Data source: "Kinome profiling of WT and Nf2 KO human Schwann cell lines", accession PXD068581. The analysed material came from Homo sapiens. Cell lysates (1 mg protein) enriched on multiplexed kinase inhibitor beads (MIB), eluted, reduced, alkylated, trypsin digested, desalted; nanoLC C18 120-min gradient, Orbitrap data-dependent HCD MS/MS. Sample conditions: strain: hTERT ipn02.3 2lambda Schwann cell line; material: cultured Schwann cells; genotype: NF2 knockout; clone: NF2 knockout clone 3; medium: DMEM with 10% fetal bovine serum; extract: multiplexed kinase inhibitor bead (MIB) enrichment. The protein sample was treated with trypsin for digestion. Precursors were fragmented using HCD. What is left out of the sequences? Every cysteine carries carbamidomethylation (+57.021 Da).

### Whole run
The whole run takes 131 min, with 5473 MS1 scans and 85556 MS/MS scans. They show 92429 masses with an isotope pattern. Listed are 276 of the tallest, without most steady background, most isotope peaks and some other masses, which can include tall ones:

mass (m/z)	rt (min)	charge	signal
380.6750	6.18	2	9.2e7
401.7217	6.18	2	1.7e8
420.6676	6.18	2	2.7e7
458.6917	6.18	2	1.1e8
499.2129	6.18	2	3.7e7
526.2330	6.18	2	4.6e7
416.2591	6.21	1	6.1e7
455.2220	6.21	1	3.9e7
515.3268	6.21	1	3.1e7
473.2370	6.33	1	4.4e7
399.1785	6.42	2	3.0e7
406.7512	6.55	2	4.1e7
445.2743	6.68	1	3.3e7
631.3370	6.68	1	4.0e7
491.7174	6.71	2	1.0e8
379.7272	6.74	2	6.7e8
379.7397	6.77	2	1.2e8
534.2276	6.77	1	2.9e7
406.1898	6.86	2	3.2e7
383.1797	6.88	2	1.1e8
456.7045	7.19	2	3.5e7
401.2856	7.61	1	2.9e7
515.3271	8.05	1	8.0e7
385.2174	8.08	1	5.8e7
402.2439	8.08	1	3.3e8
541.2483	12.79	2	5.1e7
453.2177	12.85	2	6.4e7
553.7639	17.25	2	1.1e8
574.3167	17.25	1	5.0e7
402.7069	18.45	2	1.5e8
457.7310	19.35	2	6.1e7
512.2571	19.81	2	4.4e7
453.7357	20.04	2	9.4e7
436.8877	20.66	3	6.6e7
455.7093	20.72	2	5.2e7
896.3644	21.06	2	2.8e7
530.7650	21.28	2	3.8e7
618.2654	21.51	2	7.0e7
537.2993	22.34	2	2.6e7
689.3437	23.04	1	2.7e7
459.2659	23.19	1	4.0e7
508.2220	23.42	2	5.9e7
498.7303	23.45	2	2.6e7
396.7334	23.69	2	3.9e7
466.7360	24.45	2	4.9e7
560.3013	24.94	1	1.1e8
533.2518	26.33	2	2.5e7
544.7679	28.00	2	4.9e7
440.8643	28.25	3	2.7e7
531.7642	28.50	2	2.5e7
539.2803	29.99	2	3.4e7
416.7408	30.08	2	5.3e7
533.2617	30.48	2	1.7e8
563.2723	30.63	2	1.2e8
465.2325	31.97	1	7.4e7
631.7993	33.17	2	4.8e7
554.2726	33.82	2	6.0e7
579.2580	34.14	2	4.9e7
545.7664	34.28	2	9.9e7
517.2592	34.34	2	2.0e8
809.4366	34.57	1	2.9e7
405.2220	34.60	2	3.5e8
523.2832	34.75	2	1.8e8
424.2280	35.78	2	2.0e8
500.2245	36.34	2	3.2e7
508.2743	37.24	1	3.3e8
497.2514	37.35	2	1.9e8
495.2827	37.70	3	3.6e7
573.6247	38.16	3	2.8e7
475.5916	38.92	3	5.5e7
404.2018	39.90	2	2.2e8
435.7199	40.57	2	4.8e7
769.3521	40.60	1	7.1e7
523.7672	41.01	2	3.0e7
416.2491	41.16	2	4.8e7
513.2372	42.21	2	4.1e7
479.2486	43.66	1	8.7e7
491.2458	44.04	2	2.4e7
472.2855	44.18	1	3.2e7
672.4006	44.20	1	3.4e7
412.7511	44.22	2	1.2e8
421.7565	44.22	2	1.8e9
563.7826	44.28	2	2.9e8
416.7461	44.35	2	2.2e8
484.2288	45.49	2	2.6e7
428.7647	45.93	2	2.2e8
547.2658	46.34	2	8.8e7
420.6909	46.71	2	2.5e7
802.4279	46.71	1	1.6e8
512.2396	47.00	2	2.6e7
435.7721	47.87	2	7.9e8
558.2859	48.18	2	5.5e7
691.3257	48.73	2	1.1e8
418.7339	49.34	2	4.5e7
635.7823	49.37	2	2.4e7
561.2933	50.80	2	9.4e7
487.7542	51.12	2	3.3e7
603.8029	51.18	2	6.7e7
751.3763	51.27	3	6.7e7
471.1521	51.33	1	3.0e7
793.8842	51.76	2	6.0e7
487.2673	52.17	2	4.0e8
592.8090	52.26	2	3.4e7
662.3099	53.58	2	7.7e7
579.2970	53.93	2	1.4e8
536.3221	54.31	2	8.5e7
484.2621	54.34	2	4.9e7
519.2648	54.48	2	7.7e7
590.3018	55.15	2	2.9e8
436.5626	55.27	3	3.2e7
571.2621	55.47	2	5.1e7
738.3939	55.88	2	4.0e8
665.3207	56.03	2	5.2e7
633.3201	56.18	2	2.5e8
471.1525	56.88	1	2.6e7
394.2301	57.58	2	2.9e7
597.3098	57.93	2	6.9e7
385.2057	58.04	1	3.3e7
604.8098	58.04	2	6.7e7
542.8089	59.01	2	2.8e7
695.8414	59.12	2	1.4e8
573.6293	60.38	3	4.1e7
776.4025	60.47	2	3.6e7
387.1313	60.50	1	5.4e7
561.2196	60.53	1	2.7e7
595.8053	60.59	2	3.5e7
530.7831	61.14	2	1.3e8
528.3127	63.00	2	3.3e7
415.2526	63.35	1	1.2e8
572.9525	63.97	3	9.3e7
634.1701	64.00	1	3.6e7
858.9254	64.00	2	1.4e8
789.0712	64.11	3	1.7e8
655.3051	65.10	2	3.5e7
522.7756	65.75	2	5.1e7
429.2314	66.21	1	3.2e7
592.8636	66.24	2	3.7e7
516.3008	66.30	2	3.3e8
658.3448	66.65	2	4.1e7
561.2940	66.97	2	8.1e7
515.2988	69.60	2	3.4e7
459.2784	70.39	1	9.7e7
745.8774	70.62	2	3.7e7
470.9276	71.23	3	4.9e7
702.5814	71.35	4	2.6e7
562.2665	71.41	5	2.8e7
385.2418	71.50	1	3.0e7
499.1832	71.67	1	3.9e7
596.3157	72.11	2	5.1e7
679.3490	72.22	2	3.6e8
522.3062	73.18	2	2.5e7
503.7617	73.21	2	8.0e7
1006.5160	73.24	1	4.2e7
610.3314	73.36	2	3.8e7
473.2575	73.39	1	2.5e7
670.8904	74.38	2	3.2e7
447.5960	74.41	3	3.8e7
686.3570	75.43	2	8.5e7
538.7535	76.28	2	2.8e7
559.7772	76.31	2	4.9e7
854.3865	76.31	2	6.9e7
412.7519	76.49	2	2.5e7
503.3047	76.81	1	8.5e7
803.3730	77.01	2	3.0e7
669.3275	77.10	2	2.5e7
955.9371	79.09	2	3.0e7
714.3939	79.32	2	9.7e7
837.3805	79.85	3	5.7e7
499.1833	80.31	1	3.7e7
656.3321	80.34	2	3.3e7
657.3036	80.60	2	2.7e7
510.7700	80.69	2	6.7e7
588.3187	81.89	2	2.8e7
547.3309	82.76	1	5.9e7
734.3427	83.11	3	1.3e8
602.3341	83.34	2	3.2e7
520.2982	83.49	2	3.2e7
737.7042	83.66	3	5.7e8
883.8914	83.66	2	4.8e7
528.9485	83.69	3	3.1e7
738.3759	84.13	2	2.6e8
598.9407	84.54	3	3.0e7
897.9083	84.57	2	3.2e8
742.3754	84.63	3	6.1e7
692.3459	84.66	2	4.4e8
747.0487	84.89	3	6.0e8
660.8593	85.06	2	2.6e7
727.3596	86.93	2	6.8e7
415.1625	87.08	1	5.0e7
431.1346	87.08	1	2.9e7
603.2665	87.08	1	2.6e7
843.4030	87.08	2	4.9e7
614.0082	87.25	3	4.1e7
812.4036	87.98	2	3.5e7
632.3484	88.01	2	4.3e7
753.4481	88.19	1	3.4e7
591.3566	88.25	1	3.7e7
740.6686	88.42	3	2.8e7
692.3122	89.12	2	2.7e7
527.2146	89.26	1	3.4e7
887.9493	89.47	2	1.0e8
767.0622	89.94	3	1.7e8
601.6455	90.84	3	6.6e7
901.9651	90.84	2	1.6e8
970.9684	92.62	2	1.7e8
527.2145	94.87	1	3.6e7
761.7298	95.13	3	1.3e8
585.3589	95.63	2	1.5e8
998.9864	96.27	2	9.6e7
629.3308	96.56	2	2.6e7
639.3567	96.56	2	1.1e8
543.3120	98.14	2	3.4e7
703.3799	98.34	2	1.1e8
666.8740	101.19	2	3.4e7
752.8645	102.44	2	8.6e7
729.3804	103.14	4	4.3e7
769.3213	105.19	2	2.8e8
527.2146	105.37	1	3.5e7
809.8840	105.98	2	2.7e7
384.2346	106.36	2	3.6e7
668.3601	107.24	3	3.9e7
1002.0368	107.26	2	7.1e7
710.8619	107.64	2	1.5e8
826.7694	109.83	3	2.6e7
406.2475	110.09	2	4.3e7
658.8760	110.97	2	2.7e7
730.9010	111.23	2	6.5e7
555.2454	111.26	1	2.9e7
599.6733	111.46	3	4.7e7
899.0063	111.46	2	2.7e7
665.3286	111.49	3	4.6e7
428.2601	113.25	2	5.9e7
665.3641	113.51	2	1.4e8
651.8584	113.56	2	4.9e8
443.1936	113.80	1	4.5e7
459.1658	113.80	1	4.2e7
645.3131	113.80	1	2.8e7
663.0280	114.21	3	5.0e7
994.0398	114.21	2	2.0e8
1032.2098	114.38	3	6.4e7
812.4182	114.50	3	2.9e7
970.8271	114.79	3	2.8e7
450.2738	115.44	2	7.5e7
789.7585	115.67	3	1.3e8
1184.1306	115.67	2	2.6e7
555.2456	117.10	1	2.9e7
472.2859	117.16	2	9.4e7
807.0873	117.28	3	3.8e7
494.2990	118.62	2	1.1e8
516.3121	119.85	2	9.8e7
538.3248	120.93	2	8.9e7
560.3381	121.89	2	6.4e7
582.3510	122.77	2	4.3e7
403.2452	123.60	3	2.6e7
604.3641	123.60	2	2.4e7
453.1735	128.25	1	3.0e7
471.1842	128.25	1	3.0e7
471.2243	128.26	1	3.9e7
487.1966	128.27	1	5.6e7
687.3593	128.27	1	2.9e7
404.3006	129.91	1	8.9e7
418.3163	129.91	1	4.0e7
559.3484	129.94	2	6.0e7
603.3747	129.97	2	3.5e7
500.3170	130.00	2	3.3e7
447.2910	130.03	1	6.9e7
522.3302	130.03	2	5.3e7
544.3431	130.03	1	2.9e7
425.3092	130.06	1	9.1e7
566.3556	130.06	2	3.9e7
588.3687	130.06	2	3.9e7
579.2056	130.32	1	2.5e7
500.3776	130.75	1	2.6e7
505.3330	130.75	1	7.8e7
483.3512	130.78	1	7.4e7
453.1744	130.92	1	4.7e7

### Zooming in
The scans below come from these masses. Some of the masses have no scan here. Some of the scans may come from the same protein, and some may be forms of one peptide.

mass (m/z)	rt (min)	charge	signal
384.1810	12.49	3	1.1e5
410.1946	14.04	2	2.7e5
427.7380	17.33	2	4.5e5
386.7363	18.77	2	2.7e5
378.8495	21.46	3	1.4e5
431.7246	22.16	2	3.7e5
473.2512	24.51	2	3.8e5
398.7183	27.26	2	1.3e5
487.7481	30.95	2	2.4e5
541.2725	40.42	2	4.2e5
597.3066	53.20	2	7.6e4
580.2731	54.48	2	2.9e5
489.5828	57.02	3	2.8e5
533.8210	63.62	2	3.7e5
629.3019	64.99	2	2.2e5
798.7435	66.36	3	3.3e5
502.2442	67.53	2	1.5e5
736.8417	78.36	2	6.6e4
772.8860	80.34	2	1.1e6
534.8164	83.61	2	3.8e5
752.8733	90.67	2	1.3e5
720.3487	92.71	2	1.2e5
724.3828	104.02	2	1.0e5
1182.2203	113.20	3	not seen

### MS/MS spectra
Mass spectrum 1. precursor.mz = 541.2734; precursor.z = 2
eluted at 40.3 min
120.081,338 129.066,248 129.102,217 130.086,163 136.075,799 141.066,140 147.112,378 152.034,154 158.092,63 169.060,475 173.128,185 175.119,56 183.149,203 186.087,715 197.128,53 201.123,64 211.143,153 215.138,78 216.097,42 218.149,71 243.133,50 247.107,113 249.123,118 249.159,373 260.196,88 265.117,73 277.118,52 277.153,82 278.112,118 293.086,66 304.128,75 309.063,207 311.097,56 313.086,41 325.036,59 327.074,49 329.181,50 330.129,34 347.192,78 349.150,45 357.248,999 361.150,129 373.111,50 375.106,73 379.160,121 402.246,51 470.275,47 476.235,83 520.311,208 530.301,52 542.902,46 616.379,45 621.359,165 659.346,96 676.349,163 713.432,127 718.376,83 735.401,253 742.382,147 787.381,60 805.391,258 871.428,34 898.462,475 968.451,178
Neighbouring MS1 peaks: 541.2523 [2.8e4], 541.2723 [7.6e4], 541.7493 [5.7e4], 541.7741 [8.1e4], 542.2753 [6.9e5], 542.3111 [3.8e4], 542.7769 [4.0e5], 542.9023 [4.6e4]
Interpreted peaks: 136.08 [imm Y], 147.11 [y1], 249.16 [a2], 805.39 [y7], 129.10 [y1-18], 968.45 [y8], 676.35 [y6], 130.09 [y1-17], 476.24 [y4], 277.15 [b2], 347.19 [y3], 218.15 [y2], 201.12 [y2-17], 787.38 [y7-18], 329.18 [y3-18], 330.13 [int(EEA)]
Sequence: IYESIEEAK
How sure: firm
From: Rho-associated protein kinase 2 (ROCK2, O75116)

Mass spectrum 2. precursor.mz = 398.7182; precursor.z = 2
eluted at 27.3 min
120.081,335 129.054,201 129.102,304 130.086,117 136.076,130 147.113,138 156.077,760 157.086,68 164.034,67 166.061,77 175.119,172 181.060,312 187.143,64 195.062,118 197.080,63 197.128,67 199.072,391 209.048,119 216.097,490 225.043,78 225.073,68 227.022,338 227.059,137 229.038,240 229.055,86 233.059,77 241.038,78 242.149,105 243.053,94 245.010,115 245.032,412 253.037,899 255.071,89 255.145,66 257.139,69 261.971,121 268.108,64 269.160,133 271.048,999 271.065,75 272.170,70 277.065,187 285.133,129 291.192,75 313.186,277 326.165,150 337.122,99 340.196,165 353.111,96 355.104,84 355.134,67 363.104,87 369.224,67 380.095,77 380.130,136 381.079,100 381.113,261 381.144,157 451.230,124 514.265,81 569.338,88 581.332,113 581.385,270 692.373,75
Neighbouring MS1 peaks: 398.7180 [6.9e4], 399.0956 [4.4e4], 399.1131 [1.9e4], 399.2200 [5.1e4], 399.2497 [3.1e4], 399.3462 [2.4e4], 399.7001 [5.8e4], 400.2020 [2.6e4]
Interpreted peaks: 156.08 [y1], 216.10 [b2], 199.07 [b2-17], 340.20 [y3], 269.16 [y2], 451.23 [y4-17], 692.37 [y6-17]
Sequence: SQLQALH
How sure: good
From: Rho-associated protein kinase 2 (ROCK2, O75116)

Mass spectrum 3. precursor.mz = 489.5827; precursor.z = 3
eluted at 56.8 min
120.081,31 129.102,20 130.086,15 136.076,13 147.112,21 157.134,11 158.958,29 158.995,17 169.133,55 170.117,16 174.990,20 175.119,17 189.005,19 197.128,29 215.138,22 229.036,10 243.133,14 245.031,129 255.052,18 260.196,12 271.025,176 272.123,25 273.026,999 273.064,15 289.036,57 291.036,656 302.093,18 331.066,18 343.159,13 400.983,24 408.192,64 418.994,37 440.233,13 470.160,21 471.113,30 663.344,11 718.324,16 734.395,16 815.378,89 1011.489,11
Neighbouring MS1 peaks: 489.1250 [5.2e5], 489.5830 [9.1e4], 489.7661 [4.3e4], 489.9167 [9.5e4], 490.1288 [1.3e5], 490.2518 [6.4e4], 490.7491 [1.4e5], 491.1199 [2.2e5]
Interpreted peaks: 815.38 [y6], 408.19 [y6^2], 272.12 [b3], 175.12 [y1], 718.32 [y5], 440.23 [y3], 136.08 [imm Y], 343.16 [b4], 1011.49 [y8]
Sequence: GDVALPVPYDHQR
How sure: good
From: Platelet-derived growth factor receptor beta (PDGFRB, P09619)

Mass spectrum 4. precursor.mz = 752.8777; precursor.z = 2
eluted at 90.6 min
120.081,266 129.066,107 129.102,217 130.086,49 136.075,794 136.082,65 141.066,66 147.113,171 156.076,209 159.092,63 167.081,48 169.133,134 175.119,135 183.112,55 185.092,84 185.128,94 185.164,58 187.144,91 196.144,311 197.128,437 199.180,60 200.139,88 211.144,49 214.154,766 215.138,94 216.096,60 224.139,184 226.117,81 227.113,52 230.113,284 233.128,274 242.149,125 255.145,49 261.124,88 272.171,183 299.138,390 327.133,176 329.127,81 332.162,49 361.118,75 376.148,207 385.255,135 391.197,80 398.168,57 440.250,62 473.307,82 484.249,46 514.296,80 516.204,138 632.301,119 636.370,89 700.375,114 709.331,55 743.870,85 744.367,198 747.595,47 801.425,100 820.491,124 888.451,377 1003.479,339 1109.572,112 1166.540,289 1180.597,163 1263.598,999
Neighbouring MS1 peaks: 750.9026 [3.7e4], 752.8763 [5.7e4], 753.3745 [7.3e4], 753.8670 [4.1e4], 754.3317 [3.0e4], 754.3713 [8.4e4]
Interpreted peaks: 1263.60 [y10], 136.08 [imm Y], 214.15 [a2], 888.45 [y7], 1003.48 [y8], 1166.54 [y9], 233.13 [int(PY-28)], 376.15 [int(PYD)], 744.37 [prec-17^2], 224.14 [b2-18], 272.17 [y2], 385.26 [y3], 175.12 [y1], 242.15 [b2], 632.30 [y10^2], 700.38 [y5], 801.43 [y6], 261.12 [int(PY)], 743.87 [prec-18^2], 514.30 [y4], 159.09 [imm W], 255.15 [y2-17], 211.14 [int(LP)], 484.25 [b4-18]
Sequence: QLPYDSTWELPR
How sure: good
From: Platelet-derived growth factor receptor beta (PDGFRB, P09619)

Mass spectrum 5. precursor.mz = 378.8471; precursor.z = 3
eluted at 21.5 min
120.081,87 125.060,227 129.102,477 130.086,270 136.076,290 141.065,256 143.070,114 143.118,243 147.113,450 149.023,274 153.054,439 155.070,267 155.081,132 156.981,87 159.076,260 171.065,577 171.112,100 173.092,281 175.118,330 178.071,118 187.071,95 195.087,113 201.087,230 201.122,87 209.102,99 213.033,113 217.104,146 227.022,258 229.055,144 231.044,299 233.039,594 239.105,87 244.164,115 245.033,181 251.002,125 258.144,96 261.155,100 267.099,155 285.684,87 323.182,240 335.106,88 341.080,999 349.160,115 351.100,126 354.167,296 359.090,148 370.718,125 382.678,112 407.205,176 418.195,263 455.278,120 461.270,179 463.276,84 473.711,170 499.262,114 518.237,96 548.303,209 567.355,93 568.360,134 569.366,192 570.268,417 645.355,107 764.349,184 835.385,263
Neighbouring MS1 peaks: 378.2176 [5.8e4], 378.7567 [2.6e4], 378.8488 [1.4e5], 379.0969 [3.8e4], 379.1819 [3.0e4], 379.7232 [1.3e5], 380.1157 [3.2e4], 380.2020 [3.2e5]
Interpreted peaks: 570.27 [y4], 175.12 [y1], 354.17 [y5^2], 136.08 [imm Y], 418.20 [y7^2], 835.39 [y7], 143.12 [a2], 764.35 [y6], 407.21 [y3], 473.71 [y8-18^2], 382.68 [y6^2], 171.11 [b2], 518.24 [y9^2]
Sequence: VAEAGHYTMR
How sure: firm
From: Platelet-derived growth factor receptor beta (PDGFRB, P09619)

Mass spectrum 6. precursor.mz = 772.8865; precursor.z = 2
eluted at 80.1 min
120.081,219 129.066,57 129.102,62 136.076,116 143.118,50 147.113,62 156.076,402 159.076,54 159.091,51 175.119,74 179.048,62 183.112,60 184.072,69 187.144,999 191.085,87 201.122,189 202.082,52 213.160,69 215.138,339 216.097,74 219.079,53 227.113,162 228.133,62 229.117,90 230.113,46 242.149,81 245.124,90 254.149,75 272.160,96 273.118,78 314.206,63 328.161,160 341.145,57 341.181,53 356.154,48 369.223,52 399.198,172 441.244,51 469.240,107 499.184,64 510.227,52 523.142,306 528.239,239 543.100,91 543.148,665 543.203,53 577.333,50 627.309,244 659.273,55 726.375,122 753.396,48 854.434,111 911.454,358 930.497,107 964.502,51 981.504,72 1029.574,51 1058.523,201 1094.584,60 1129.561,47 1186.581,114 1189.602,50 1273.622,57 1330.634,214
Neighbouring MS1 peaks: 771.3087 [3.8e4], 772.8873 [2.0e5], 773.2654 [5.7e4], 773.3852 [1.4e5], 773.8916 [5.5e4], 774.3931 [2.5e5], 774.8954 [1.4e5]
Interpreted peaks: 187.14 [a2], 156.08 [y1], 911.45 [y9], 215.14 [b2], 627.31 [y6], 528.24 [y5], 120.08 [imm F], 1330.63 [y14], 1058.52 [y10], 201.12 [int(VE-28)], 399.20 [y4], 227.11 [y2], 328.16 [y3], 726.38 [y7], 1186.58 [y12], 854.43 [y8], 469.24 [b6-18], 272.16 [b3], 229.12 [int(VE)], 273.12 [int(GSGA)], 254.15 [b3-18], 216.10 [int(SGA)], 184.07 [int(GSG-18)], 228.13 [int(QV)], 129.07 [int(GA)], 1273.62 [y13], 341.18 [b4-18], 202.08 [int(GSG)], 510.23 [y5-18], 1129.56 [y11]
Sequence: TLGSGAFGQVVEATAH
How sure: firm
From: Platelet-derived growth factor receptor beta (PDGFRB, P09619)

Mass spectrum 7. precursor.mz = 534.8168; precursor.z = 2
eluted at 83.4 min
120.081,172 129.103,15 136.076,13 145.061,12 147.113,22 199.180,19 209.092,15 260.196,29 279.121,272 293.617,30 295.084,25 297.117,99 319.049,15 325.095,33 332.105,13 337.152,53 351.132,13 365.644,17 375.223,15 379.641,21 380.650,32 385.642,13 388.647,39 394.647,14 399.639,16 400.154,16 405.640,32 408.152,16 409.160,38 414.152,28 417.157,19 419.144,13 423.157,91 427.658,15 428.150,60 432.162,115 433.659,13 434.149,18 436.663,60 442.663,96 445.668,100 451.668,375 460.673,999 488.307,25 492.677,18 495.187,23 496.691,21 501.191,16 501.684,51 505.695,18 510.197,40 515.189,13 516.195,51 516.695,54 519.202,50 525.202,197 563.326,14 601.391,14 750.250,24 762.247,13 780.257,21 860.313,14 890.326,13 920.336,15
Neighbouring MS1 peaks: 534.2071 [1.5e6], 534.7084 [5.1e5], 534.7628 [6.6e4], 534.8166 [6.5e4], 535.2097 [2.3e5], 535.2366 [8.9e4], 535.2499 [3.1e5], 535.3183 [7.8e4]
Interpreted peaks: 337.15 [b3-18], 260.20 [y2], 488.31 [y4], 147.11 [y1], 375.22 [y3], 129.10 [y1-18], 209.09 [b2-18], 601.39 [y5]
Sequence: EPQLLLDIK
How sure: good
From: Interleukin-1 receptor-associated kinase 4 (IRAK4, Q9NWZ3)

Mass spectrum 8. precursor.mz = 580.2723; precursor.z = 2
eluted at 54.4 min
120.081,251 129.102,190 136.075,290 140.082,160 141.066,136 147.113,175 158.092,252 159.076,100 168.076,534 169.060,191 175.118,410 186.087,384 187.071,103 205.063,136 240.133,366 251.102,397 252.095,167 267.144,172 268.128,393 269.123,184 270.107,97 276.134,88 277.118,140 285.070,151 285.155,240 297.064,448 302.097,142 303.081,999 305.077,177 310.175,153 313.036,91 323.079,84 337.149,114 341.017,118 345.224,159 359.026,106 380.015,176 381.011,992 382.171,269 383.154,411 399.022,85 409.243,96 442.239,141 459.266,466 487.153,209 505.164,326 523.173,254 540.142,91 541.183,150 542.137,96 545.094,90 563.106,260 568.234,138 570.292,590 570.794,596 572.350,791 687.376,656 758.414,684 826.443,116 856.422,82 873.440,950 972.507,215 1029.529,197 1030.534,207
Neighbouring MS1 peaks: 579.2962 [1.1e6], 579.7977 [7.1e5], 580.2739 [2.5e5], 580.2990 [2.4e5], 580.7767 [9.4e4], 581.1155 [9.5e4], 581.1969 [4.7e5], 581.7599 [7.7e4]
Interpreted peaks: 136.08 [imm Y], 120.08 [imm F], 129.10 [y1-18], 147.11 [y1], 310.18 [y2], 205.06 [b2], 141.07 [b2-64], 826.44 [y8], 270.11 [b3-64], 409.24 [y3]
Sequence: M[Oxidation]GEGGFGVVYK
How sure: good
From: Interleukin-1 receptor-associated kinase 4 (IRAK4, Q9NWZ3)
Probable second peptide in the scan: QGVDADINGLR (2+, m/z 579.30): 175.12 [y1], 186.09 [b2], 285.16 [b3], 345.22 [y3], 459.27 [y4], 572.35 [y5], 687.38 [y6], 758.41 [y7], 873.44 [y8], 972.51 [y9], 1029.53 [y10]

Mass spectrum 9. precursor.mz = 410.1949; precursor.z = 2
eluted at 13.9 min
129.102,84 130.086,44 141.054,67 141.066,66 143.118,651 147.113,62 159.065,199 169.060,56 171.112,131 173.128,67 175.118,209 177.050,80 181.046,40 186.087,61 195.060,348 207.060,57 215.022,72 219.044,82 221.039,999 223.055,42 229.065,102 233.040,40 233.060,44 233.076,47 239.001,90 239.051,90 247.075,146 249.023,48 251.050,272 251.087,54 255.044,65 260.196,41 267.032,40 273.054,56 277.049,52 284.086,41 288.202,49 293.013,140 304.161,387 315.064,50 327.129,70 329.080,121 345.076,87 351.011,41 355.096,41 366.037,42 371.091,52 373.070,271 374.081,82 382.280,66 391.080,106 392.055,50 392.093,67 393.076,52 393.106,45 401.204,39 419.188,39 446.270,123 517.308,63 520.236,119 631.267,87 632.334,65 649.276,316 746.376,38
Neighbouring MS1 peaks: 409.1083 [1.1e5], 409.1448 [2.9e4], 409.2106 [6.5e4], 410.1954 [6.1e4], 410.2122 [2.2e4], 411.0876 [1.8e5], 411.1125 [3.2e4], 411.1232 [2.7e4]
Interpreted peaks: 143.12 [a2], 304.16 [y2], 649.28 [y5], 175.12 [y1], 171.11 [b2], 520.24 [y4], 631.27 [y5-18], 419.19 [y3], 401.20 [b4]
Sequence: GLETDER
How sure: firm
From: Platelet-derived growth factor receptor beta (PDGFRB, P09619)

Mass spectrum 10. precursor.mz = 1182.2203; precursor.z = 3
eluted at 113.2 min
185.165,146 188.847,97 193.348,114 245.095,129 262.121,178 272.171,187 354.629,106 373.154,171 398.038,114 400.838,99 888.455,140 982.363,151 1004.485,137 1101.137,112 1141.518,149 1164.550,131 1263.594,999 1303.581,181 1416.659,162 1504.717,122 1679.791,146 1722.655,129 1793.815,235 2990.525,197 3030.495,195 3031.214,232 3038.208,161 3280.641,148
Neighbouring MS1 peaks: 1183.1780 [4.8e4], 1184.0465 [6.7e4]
Interpreted peaks: 1263.59 [y10], 1793.82 [b16], 272.17 [y2], 1303.58 [b12], 373.15 [int(PM[Oxidation]Q)], 1416.66 [b13], 185.17 [a2], 888.46 [y7], 245.10 [int(PM[Oxidation])]
Sequence: VIESVSSDGHEYIYVDPM[Oxidation]QLPYDSTWELPR picked at isotope +3
How sure: tentative
From: Platelet-derived growth factor receptor beta (PDGFRB, P09619), if the peptide is right

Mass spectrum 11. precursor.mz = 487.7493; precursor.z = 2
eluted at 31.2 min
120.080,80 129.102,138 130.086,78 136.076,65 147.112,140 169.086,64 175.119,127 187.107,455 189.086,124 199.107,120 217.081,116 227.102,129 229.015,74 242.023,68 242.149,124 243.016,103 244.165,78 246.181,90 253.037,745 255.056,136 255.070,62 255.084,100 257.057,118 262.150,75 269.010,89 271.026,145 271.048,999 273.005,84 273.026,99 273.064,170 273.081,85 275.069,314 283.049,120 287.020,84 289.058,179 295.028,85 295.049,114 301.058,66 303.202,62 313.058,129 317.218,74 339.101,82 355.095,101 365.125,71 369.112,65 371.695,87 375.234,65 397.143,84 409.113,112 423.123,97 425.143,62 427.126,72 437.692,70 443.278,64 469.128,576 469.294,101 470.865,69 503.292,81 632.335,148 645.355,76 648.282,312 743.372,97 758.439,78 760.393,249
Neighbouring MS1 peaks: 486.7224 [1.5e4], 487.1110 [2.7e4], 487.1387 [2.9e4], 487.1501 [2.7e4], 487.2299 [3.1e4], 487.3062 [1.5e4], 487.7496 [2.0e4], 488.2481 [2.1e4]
Interpreted peaks: 187.11 [a2], 760.39 [y6], 632.34 [y5], 175.12 [y1], 743.37 [y6-17], 371.70 [y6-18^2], 503.29 [y4], 262.15 [y2], 375.23 [y3]
Sequence: DVQEQLSR
How sure: firm
From: Rho-associated protein kinase 2 (ROCK2, O75116)

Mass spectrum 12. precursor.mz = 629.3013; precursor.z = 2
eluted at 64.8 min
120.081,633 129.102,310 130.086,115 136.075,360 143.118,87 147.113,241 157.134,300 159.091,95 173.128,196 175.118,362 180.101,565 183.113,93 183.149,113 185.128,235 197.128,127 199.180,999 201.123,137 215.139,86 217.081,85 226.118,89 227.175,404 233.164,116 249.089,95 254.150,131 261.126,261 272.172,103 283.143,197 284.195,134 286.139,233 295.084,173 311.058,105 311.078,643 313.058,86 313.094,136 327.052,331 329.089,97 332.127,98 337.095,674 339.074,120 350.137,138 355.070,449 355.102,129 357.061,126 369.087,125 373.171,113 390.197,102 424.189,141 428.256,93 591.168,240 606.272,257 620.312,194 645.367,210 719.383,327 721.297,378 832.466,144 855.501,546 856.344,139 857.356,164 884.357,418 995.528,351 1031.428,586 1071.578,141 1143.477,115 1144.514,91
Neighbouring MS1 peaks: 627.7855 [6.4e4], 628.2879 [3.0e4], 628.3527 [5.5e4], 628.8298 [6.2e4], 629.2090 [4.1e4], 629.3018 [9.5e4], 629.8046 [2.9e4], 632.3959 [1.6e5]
Interpreted peaks: 199.18 [a2], 120.08 [imm F], 1031.43 [y8], 884.36 [y7], 227.18 [b2], 721.30 [y6], 136.08 [imm Y], 129.10 [y1-18], 606.27 [y5], 147.11 [y1], 130.09 [y1-17], 373.17 [y3-17], 390.20 [y3], 1144.51 [y9]
Sequence: ILFYDSEQDK
How sure: firm
From: Rho-associated protein kinase 2 (ROCK2, O75116)

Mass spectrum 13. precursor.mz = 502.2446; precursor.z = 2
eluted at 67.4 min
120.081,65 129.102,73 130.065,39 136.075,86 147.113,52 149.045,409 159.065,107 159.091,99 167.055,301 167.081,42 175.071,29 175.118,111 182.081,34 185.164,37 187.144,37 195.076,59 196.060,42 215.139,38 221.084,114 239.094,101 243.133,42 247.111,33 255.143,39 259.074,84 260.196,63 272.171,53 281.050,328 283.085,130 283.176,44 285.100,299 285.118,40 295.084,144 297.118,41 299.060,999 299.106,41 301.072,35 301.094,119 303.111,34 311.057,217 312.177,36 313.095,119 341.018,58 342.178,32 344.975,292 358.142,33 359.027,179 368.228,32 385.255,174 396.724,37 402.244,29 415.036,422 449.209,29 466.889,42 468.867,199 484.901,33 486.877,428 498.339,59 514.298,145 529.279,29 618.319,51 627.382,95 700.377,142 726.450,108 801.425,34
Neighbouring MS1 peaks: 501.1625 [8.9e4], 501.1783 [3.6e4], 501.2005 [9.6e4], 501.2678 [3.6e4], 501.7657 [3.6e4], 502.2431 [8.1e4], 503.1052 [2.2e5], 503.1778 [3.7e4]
Compared with scan 4, this peptide measures about 501.27 Da lighter. The peaks in common include that scan's y1, y2, y3, y4, y5 and y6.
Interpreted peaks: 385.26 [y3], 514.30 [y4], 700.38 [y5], 175.12 [y1], 159.09 [imm W], 272.17 [y2], 255.14 [y2-17], 801.43 [y6], 342.18 [y5-17^2], 368.23 [y3-17], 175.07 [a2]
Sequence: DSTWELPR
How sure: good
From: Platelet-derived growth factor receptor beta (PDGFRB, P09619)

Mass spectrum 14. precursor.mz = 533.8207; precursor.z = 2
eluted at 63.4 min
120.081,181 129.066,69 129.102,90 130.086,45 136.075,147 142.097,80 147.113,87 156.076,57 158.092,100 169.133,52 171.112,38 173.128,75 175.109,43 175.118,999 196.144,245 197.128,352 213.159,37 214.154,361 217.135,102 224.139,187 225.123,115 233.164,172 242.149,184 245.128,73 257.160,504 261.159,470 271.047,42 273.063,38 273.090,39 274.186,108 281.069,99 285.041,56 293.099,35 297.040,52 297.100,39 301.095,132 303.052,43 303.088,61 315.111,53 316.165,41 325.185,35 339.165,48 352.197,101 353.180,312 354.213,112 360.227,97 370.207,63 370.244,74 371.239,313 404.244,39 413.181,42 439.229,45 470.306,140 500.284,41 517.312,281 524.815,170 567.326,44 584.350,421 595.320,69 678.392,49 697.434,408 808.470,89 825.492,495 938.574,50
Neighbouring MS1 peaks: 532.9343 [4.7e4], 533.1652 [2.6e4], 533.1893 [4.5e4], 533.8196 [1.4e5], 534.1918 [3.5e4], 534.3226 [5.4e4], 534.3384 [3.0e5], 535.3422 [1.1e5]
Interpreted peaks: 175.12 [y1], 257.16 [y2-17], 825.49 [y7], 584.35 [y5], 697.43 [y6], 214.15 [a2], 197.13 [int(VP)], 371.24 [y3], 353.18 [b3-17], 224.14 [b2-18], 242.15 [b2], 524.82 [prec-18^2], 470.31 [y4], 225.12 [b2-17], 354.21 [y3-17], 274.19 [y2], 352.20 [b3-18], 158.09 [y1-17], 808.47 [y7-17], 370.21 [b3], 169.13 [int(VP-28)], 938.57 [y8], 678.39 [b6-18], 567.33 [y5-17]
Sequence: QLQINVPVR
How sure: firm
From: Platelet-derived growth factor receptor beta (PDGFRB, P09619)

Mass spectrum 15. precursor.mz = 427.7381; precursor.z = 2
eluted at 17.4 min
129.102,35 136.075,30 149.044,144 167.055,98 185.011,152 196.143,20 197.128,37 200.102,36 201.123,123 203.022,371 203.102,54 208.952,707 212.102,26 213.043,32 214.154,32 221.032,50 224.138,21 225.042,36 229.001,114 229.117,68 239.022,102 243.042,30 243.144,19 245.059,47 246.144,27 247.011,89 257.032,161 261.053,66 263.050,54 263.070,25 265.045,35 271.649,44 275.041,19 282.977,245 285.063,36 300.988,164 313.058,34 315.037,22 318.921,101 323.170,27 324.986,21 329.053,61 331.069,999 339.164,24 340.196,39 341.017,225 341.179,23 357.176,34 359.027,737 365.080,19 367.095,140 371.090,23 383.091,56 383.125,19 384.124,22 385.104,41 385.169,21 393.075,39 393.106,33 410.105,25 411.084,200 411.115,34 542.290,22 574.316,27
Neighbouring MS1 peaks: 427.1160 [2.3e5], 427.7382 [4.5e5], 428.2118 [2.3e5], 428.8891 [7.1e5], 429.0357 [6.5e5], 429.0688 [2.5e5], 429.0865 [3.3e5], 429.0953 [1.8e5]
Interpreted peaks: 203.10 [y2], 271.65 [y5^2], 214.15 [a2], 542.29 [y5], 224.14 [b2-18]
Sequence: QLAPNKPS
How sure: good
From: Rho-associated protein kinase 2 (ROCK2, O75116)

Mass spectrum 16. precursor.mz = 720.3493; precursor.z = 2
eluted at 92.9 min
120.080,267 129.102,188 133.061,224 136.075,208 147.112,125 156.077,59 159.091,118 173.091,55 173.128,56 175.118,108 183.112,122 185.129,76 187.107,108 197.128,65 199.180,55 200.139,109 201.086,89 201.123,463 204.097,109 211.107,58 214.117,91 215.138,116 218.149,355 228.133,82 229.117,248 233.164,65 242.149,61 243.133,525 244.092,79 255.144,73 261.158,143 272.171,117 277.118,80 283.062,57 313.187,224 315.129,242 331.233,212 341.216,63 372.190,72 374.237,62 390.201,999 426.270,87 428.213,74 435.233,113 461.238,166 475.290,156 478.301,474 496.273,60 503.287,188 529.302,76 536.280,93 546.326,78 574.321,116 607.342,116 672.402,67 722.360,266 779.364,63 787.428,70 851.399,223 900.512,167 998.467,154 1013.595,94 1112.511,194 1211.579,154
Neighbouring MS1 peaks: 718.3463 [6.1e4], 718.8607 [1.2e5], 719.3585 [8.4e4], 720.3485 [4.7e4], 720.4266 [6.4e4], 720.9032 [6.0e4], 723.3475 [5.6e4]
Interpreted peaks: 201.12 [a2], 120.08 [imm F], 722.36 [y5], 229.12 [b2], 313.19 [int(VVN)], 851.40 [y6], 136.08 [imm Y], 1112.51 [y8], 998.47 [y7], 1211.58 [y9], 159.09 [imm W], 272.17 [y2], 435.23 [y3], 175.12 [y1], 536.28 [y4], 255.14 [y2-17], 211.11 [b2-18]
Sequence: EVVNFEWTYPR
How sure: firm
From: Platelet-derived growth factor receptor beta (PDGFRB, P09619)

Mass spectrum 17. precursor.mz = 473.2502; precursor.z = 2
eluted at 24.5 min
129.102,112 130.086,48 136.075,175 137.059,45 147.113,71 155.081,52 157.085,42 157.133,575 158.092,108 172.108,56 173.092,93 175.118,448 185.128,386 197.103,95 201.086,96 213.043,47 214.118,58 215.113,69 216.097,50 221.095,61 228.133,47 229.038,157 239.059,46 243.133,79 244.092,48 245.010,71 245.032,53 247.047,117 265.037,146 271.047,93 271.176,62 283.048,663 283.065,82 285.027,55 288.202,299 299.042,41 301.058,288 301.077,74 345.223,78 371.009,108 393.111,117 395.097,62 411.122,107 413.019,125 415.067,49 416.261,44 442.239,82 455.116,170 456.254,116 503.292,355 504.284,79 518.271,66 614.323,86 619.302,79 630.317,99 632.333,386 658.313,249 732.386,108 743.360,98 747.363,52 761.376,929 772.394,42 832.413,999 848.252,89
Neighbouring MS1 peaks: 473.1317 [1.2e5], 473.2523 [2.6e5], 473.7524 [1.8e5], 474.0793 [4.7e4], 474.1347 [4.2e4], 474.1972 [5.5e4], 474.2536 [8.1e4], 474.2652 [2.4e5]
Interpreted peaks: 832.41 [y7], 761.38 [y6], 157.13 [a2], 175.12 [y1], 632.33 [y5], 185.13 [b2], 503.29 [y4], 288.20 [y2], 158.09 [y1-17], 743.36 [y6-18], 201.09 [int(AE)], 173.09 [int(AE-28)], 614.32 [y5-18], 271.18 [y2-17], 216.10 [int(SQ)], 416.26 [y3]
Sequence: IAEESQIR
How sure: firm
From: Rho-associated protein kinase 2 (ROCK2, O75116) (or a close relative)

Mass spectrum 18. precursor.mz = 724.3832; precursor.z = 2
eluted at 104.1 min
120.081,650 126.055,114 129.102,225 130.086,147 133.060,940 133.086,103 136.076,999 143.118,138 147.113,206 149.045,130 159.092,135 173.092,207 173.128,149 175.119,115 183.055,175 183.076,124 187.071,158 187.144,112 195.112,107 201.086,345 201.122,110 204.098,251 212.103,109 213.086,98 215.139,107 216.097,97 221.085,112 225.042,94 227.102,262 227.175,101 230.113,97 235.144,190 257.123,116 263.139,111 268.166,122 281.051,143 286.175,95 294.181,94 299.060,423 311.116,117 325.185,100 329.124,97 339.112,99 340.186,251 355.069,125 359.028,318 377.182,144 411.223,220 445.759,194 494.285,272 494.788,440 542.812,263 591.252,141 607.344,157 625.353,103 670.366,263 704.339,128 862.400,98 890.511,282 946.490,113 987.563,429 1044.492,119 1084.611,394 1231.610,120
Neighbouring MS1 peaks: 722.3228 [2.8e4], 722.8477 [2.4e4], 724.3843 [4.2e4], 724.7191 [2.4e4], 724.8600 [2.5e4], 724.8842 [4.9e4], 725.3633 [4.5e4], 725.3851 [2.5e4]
Interpreted peaks: 136.08 [imm Y], 120.08 [imm F], 987.56 [y8], 1084.61 [y9], 201.09 [b2], 890.51 [y7], 494.29 [y8^2], 542.81 [y9^2], 129.10 [y1-18], 173.09 [a2], 147.11 [y1], 445.76 [y7^2], 130.09 [y1-17], 159.09 [imm W], 183.08 [b2-18], 294.18 [y2]
Sequence: EAYPPPTVLWFK
How sure: firm
From: Platelet-derived growth factor receptor beta (PDGFRB, P09619)

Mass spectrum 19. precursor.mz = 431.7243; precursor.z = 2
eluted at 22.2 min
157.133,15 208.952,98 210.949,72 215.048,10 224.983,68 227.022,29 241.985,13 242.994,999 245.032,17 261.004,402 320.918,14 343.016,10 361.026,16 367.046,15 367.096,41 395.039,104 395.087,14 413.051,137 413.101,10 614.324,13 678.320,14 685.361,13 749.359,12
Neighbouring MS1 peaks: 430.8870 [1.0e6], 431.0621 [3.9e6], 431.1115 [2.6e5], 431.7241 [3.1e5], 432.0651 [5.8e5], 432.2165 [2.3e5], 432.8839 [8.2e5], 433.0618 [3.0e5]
Interpreted peaks: 157.13 [a2], 678.32 [y5], 614.32 [y5-64], 685.36 [y6-64], 749.36 [y6]
Sequence: LAEIM[Oxidation]NR
How sure: good
From: Rho-associated protein kinase 2 (ROCK2, O75116) (or a close relative)

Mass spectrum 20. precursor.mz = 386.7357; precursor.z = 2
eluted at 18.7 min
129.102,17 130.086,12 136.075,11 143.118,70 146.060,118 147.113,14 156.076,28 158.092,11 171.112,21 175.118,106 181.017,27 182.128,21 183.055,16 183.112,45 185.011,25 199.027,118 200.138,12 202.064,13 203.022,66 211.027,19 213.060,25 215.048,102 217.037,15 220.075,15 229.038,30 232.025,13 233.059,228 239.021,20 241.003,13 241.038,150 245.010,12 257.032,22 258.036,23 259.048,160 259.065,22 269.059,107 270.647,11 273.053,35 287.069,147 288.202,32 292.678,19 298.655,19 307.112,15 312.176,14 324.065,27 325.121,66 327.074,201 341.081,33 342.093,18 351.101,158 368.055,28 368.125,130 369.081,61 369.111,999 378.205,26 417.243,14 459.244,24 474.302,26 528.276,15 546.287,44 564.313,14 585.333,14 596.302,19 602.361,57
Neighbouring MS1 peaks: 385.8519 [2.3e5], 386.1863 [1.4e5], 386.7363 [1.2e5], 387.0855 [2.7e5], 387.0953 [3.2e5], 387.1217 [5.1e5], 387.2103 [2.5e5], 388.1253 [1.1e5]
Interpreted peaks: 175.12 [y1], 143.12 [a2], 602.36 [y5], 474.30 [y4], 171.11 [b2], 292.68 [y5-18^2], 585.33 [y5-17], 158.09 [y1-17]
Sequence: AVQTVVR
How sure: speculative
From: Platelet-derived growth factor receptor beta (PDGFRB, P09619), if the peptide is right

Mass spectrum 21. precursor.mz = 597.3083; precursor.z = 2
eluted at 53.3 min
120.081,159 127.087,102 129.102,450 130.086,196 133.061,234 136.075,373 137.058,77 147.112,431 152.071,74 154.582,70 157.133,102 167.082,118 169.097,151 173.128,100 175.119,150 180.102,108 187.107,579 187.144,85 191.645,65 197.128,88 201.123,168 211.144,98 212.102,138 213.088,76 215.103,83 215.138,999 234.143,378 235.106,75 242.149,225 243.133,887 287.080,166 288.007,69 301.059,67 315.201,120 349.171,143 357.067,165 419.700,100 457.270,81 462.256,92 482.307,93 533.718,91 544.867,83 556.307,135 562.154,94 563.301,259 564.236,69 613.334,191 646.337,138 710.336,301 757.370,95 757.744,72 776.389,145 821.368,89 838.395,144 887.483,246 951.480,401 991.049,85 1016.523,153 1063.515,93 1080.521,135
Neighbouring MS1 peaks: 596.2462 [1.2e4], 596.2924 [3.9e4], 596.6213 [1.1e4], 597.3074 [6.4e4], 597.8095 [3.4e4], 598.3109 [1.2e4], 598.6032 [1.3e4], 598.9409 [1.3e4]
Interpreted peaks: 215.14 [a2], 243.13 [b2], 129.10 [y1-18], 147.11 [y1], 951.48 [y8], 234.14 [y2], 710.34 [y6], 563.30 [y5], 887.48 [y8-64], 242.15 [int(LQ)], 130.09 [y1-17], 1016.52 [y9-64], 838.40 [y7], 349.17 [y3], 646.34 [y6-64], 1080.52 [y9], 419.70 [y7^2], 462.26 [y4], 821.37 [y7-17]
Sequence: IELQM[Oxidation]TLDSK
How sure: firm
From: Rho-associated protein kinase 2 (ROCK2, O75116)

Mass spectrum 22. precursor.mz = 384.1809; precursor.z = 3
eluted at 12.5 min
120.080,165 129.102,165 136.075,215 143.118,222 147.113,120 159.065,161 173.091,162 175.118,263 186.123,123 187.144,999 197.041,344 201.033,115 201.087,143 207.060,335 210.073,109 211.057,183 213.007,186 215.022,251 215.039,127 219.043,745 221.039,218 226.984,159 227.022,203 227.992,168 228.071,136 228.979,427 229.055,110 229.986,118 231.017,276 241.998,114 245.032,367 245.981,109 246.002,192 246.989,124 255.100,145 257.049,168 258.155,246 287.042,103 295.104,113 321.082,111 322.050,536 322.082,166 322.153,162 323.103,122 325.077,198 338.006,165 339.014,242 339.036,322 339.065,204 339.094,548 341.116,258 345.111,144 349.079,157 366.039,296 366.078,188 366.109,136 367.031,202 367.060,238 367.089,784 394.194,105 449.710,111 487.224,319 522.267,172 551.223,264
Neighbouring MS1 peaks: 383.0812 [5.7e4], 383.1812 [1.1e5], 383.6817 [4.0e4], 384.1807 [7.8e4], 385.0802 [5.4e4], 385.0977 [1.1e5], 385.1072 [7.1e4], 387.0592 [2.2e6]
Interpreted peaks: 175.12 [y1], 258.16 [y2-64], 143.12 [a2], 136.08 [imm Y], 522.27 [y4-64], 322.15 [y2]
Sequence: VAEAGHYTM[Oxidation]R
How sure: tentative
From: Platelet-derived growth factor receptor beta (PDGFRB, P09619), if the peptide is right

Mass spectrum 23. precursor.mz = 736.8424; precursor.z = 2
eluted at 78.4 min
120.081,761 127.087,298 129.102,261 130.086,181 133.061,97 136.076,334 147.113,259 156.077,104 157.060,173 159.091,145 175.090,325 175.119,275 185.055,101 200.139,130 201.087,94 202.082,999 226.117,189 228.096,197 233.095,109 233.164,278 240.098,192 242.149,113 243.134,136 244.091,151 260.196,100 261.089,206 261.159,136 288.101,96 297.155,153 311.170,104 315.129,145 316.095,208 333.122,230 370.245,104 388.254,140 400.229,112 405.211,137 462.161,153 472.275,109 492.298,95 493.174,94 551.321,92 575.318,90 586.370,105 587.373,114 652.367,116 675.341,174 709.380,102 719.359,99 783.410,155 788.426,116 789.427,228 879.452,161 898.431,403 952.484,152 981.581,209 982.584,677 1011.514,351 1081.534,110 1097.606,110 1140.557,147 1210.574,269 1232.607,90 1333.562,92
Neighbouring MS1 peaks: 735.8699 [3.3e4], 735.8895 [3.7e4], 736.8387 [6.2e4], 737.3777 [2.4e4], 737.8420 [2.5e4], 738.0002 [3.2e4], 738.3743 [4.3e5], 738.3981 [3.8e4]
Interpreted peaks: 202.08 [b2], 898.43 [y7], 1011.51 [y8], 136.08 [imm Y], 129.10 [y1-18], 147.11 [y1], 333.12 [b3], 316.10 [b3-17], 130.09 [y1-17], 783.41 [y6], 462.16 [b4], 1140.56 [y9], 388.25 [y3], 405.21 [int(YQL)], 652.37 [y5], 370.25 [y3-18], 185.06 [b2-17], 260.20 [y2], 551.32 [y4]
Sequence: SNMEIDMTYQLK
How sure: firm
From: Rho-associated protein kinase 2 (ROCK2, O75116)

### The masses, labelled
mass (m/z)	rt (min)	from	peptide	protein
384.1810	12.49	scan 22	VAEAGHYTM[Oxidation]R (uncertain)	PDGFRB, if the peptide is right
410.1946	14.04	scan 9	GLETDER	PDGFRB
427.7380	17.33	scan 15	QLAPNKPS	ROCK2
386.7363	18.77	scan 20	AVQTVVR (only a guess)	PDGFRB, if the peptide is right
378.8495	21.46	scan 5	VAEAGHYTMR	PDGFRB
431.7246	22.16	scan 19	LAEIM[Oxidation]NR	ROCK2 (or a close relative)
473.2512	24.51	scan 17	IAEESQIR	ROCK2 (or a close relative)
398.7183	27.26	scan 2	SQLQALH	ROCK2
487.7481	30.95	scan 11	DVQEQLSR	ROCK2
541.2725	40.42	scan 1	IYESIEEAK	ROCK2
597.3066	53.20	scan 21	IELQM[Oxidation]TLDSK	ROCK2
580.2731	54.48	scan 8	M[Oxidation]GEGGFGVVYK	IRAK4
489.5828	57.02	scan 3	GDVALPVPYDHQR	PDGFRB
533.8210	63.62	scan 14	QLQINVPVR	PDGFRB
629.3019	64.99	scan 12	ILFYDSEQDK	ROCK2
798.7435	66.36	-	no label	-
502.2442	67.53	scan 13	DSTWELPR	PDGFRB
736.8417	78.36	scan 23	SNMEIDMTYQLK	ROCK2
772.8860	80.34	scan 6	TLGSGAFGQVVEATAH	PDGFRB
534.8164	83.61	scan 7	EPQLLLDIK	IRAK4
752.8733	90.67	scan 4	QLPYDSTWELPR	PDGFRB
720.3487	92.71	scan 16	EVVNFEWTYPR	PDGFRB
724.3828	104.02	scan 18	EAYPPPTVLWFK	PDGFRB
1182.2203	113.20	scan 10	VIESVSSDGHEYIYVDPM[Oxidation]QLPYDSTWELPR picked at isotope +3 (uncertain)	PDGFRB, if the peptide is right

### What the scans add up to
- Scans 1, 2, 11, 12, 15, 17, 19, 21 and 23: 9 peptides of Rho-associated protein kinase 2 (ROCK2, O75116). These scans cover residues 684-695, 721-729, 998-1005, 1038-1044, 1095-1112, 1121-1127, 1182-1191 and 1381-1388 of its 1388 residues. 2 of the peptides could also come from a close relative.
- Scans 3, 4, 5, 6, 9, 13, 14, 16 and 18: 9 peptides of Platelet-derived growth factor receptor beta (PDGFRB, P09619). These scans cover residues 107-113, 165-177, 241-251, 341-352, 388-397, 410-418, 586-597 and 605-620 of its 1106 residues. Scans 10, 20 and 22 may belong here too.
- Scans 7 and 8: 2 peptides of Interleukin-1 receptor-associated kinase 4 (IRAK4, Q9NWZ3). These scans cover residues 192-202 and 392-400 of its 460 residues.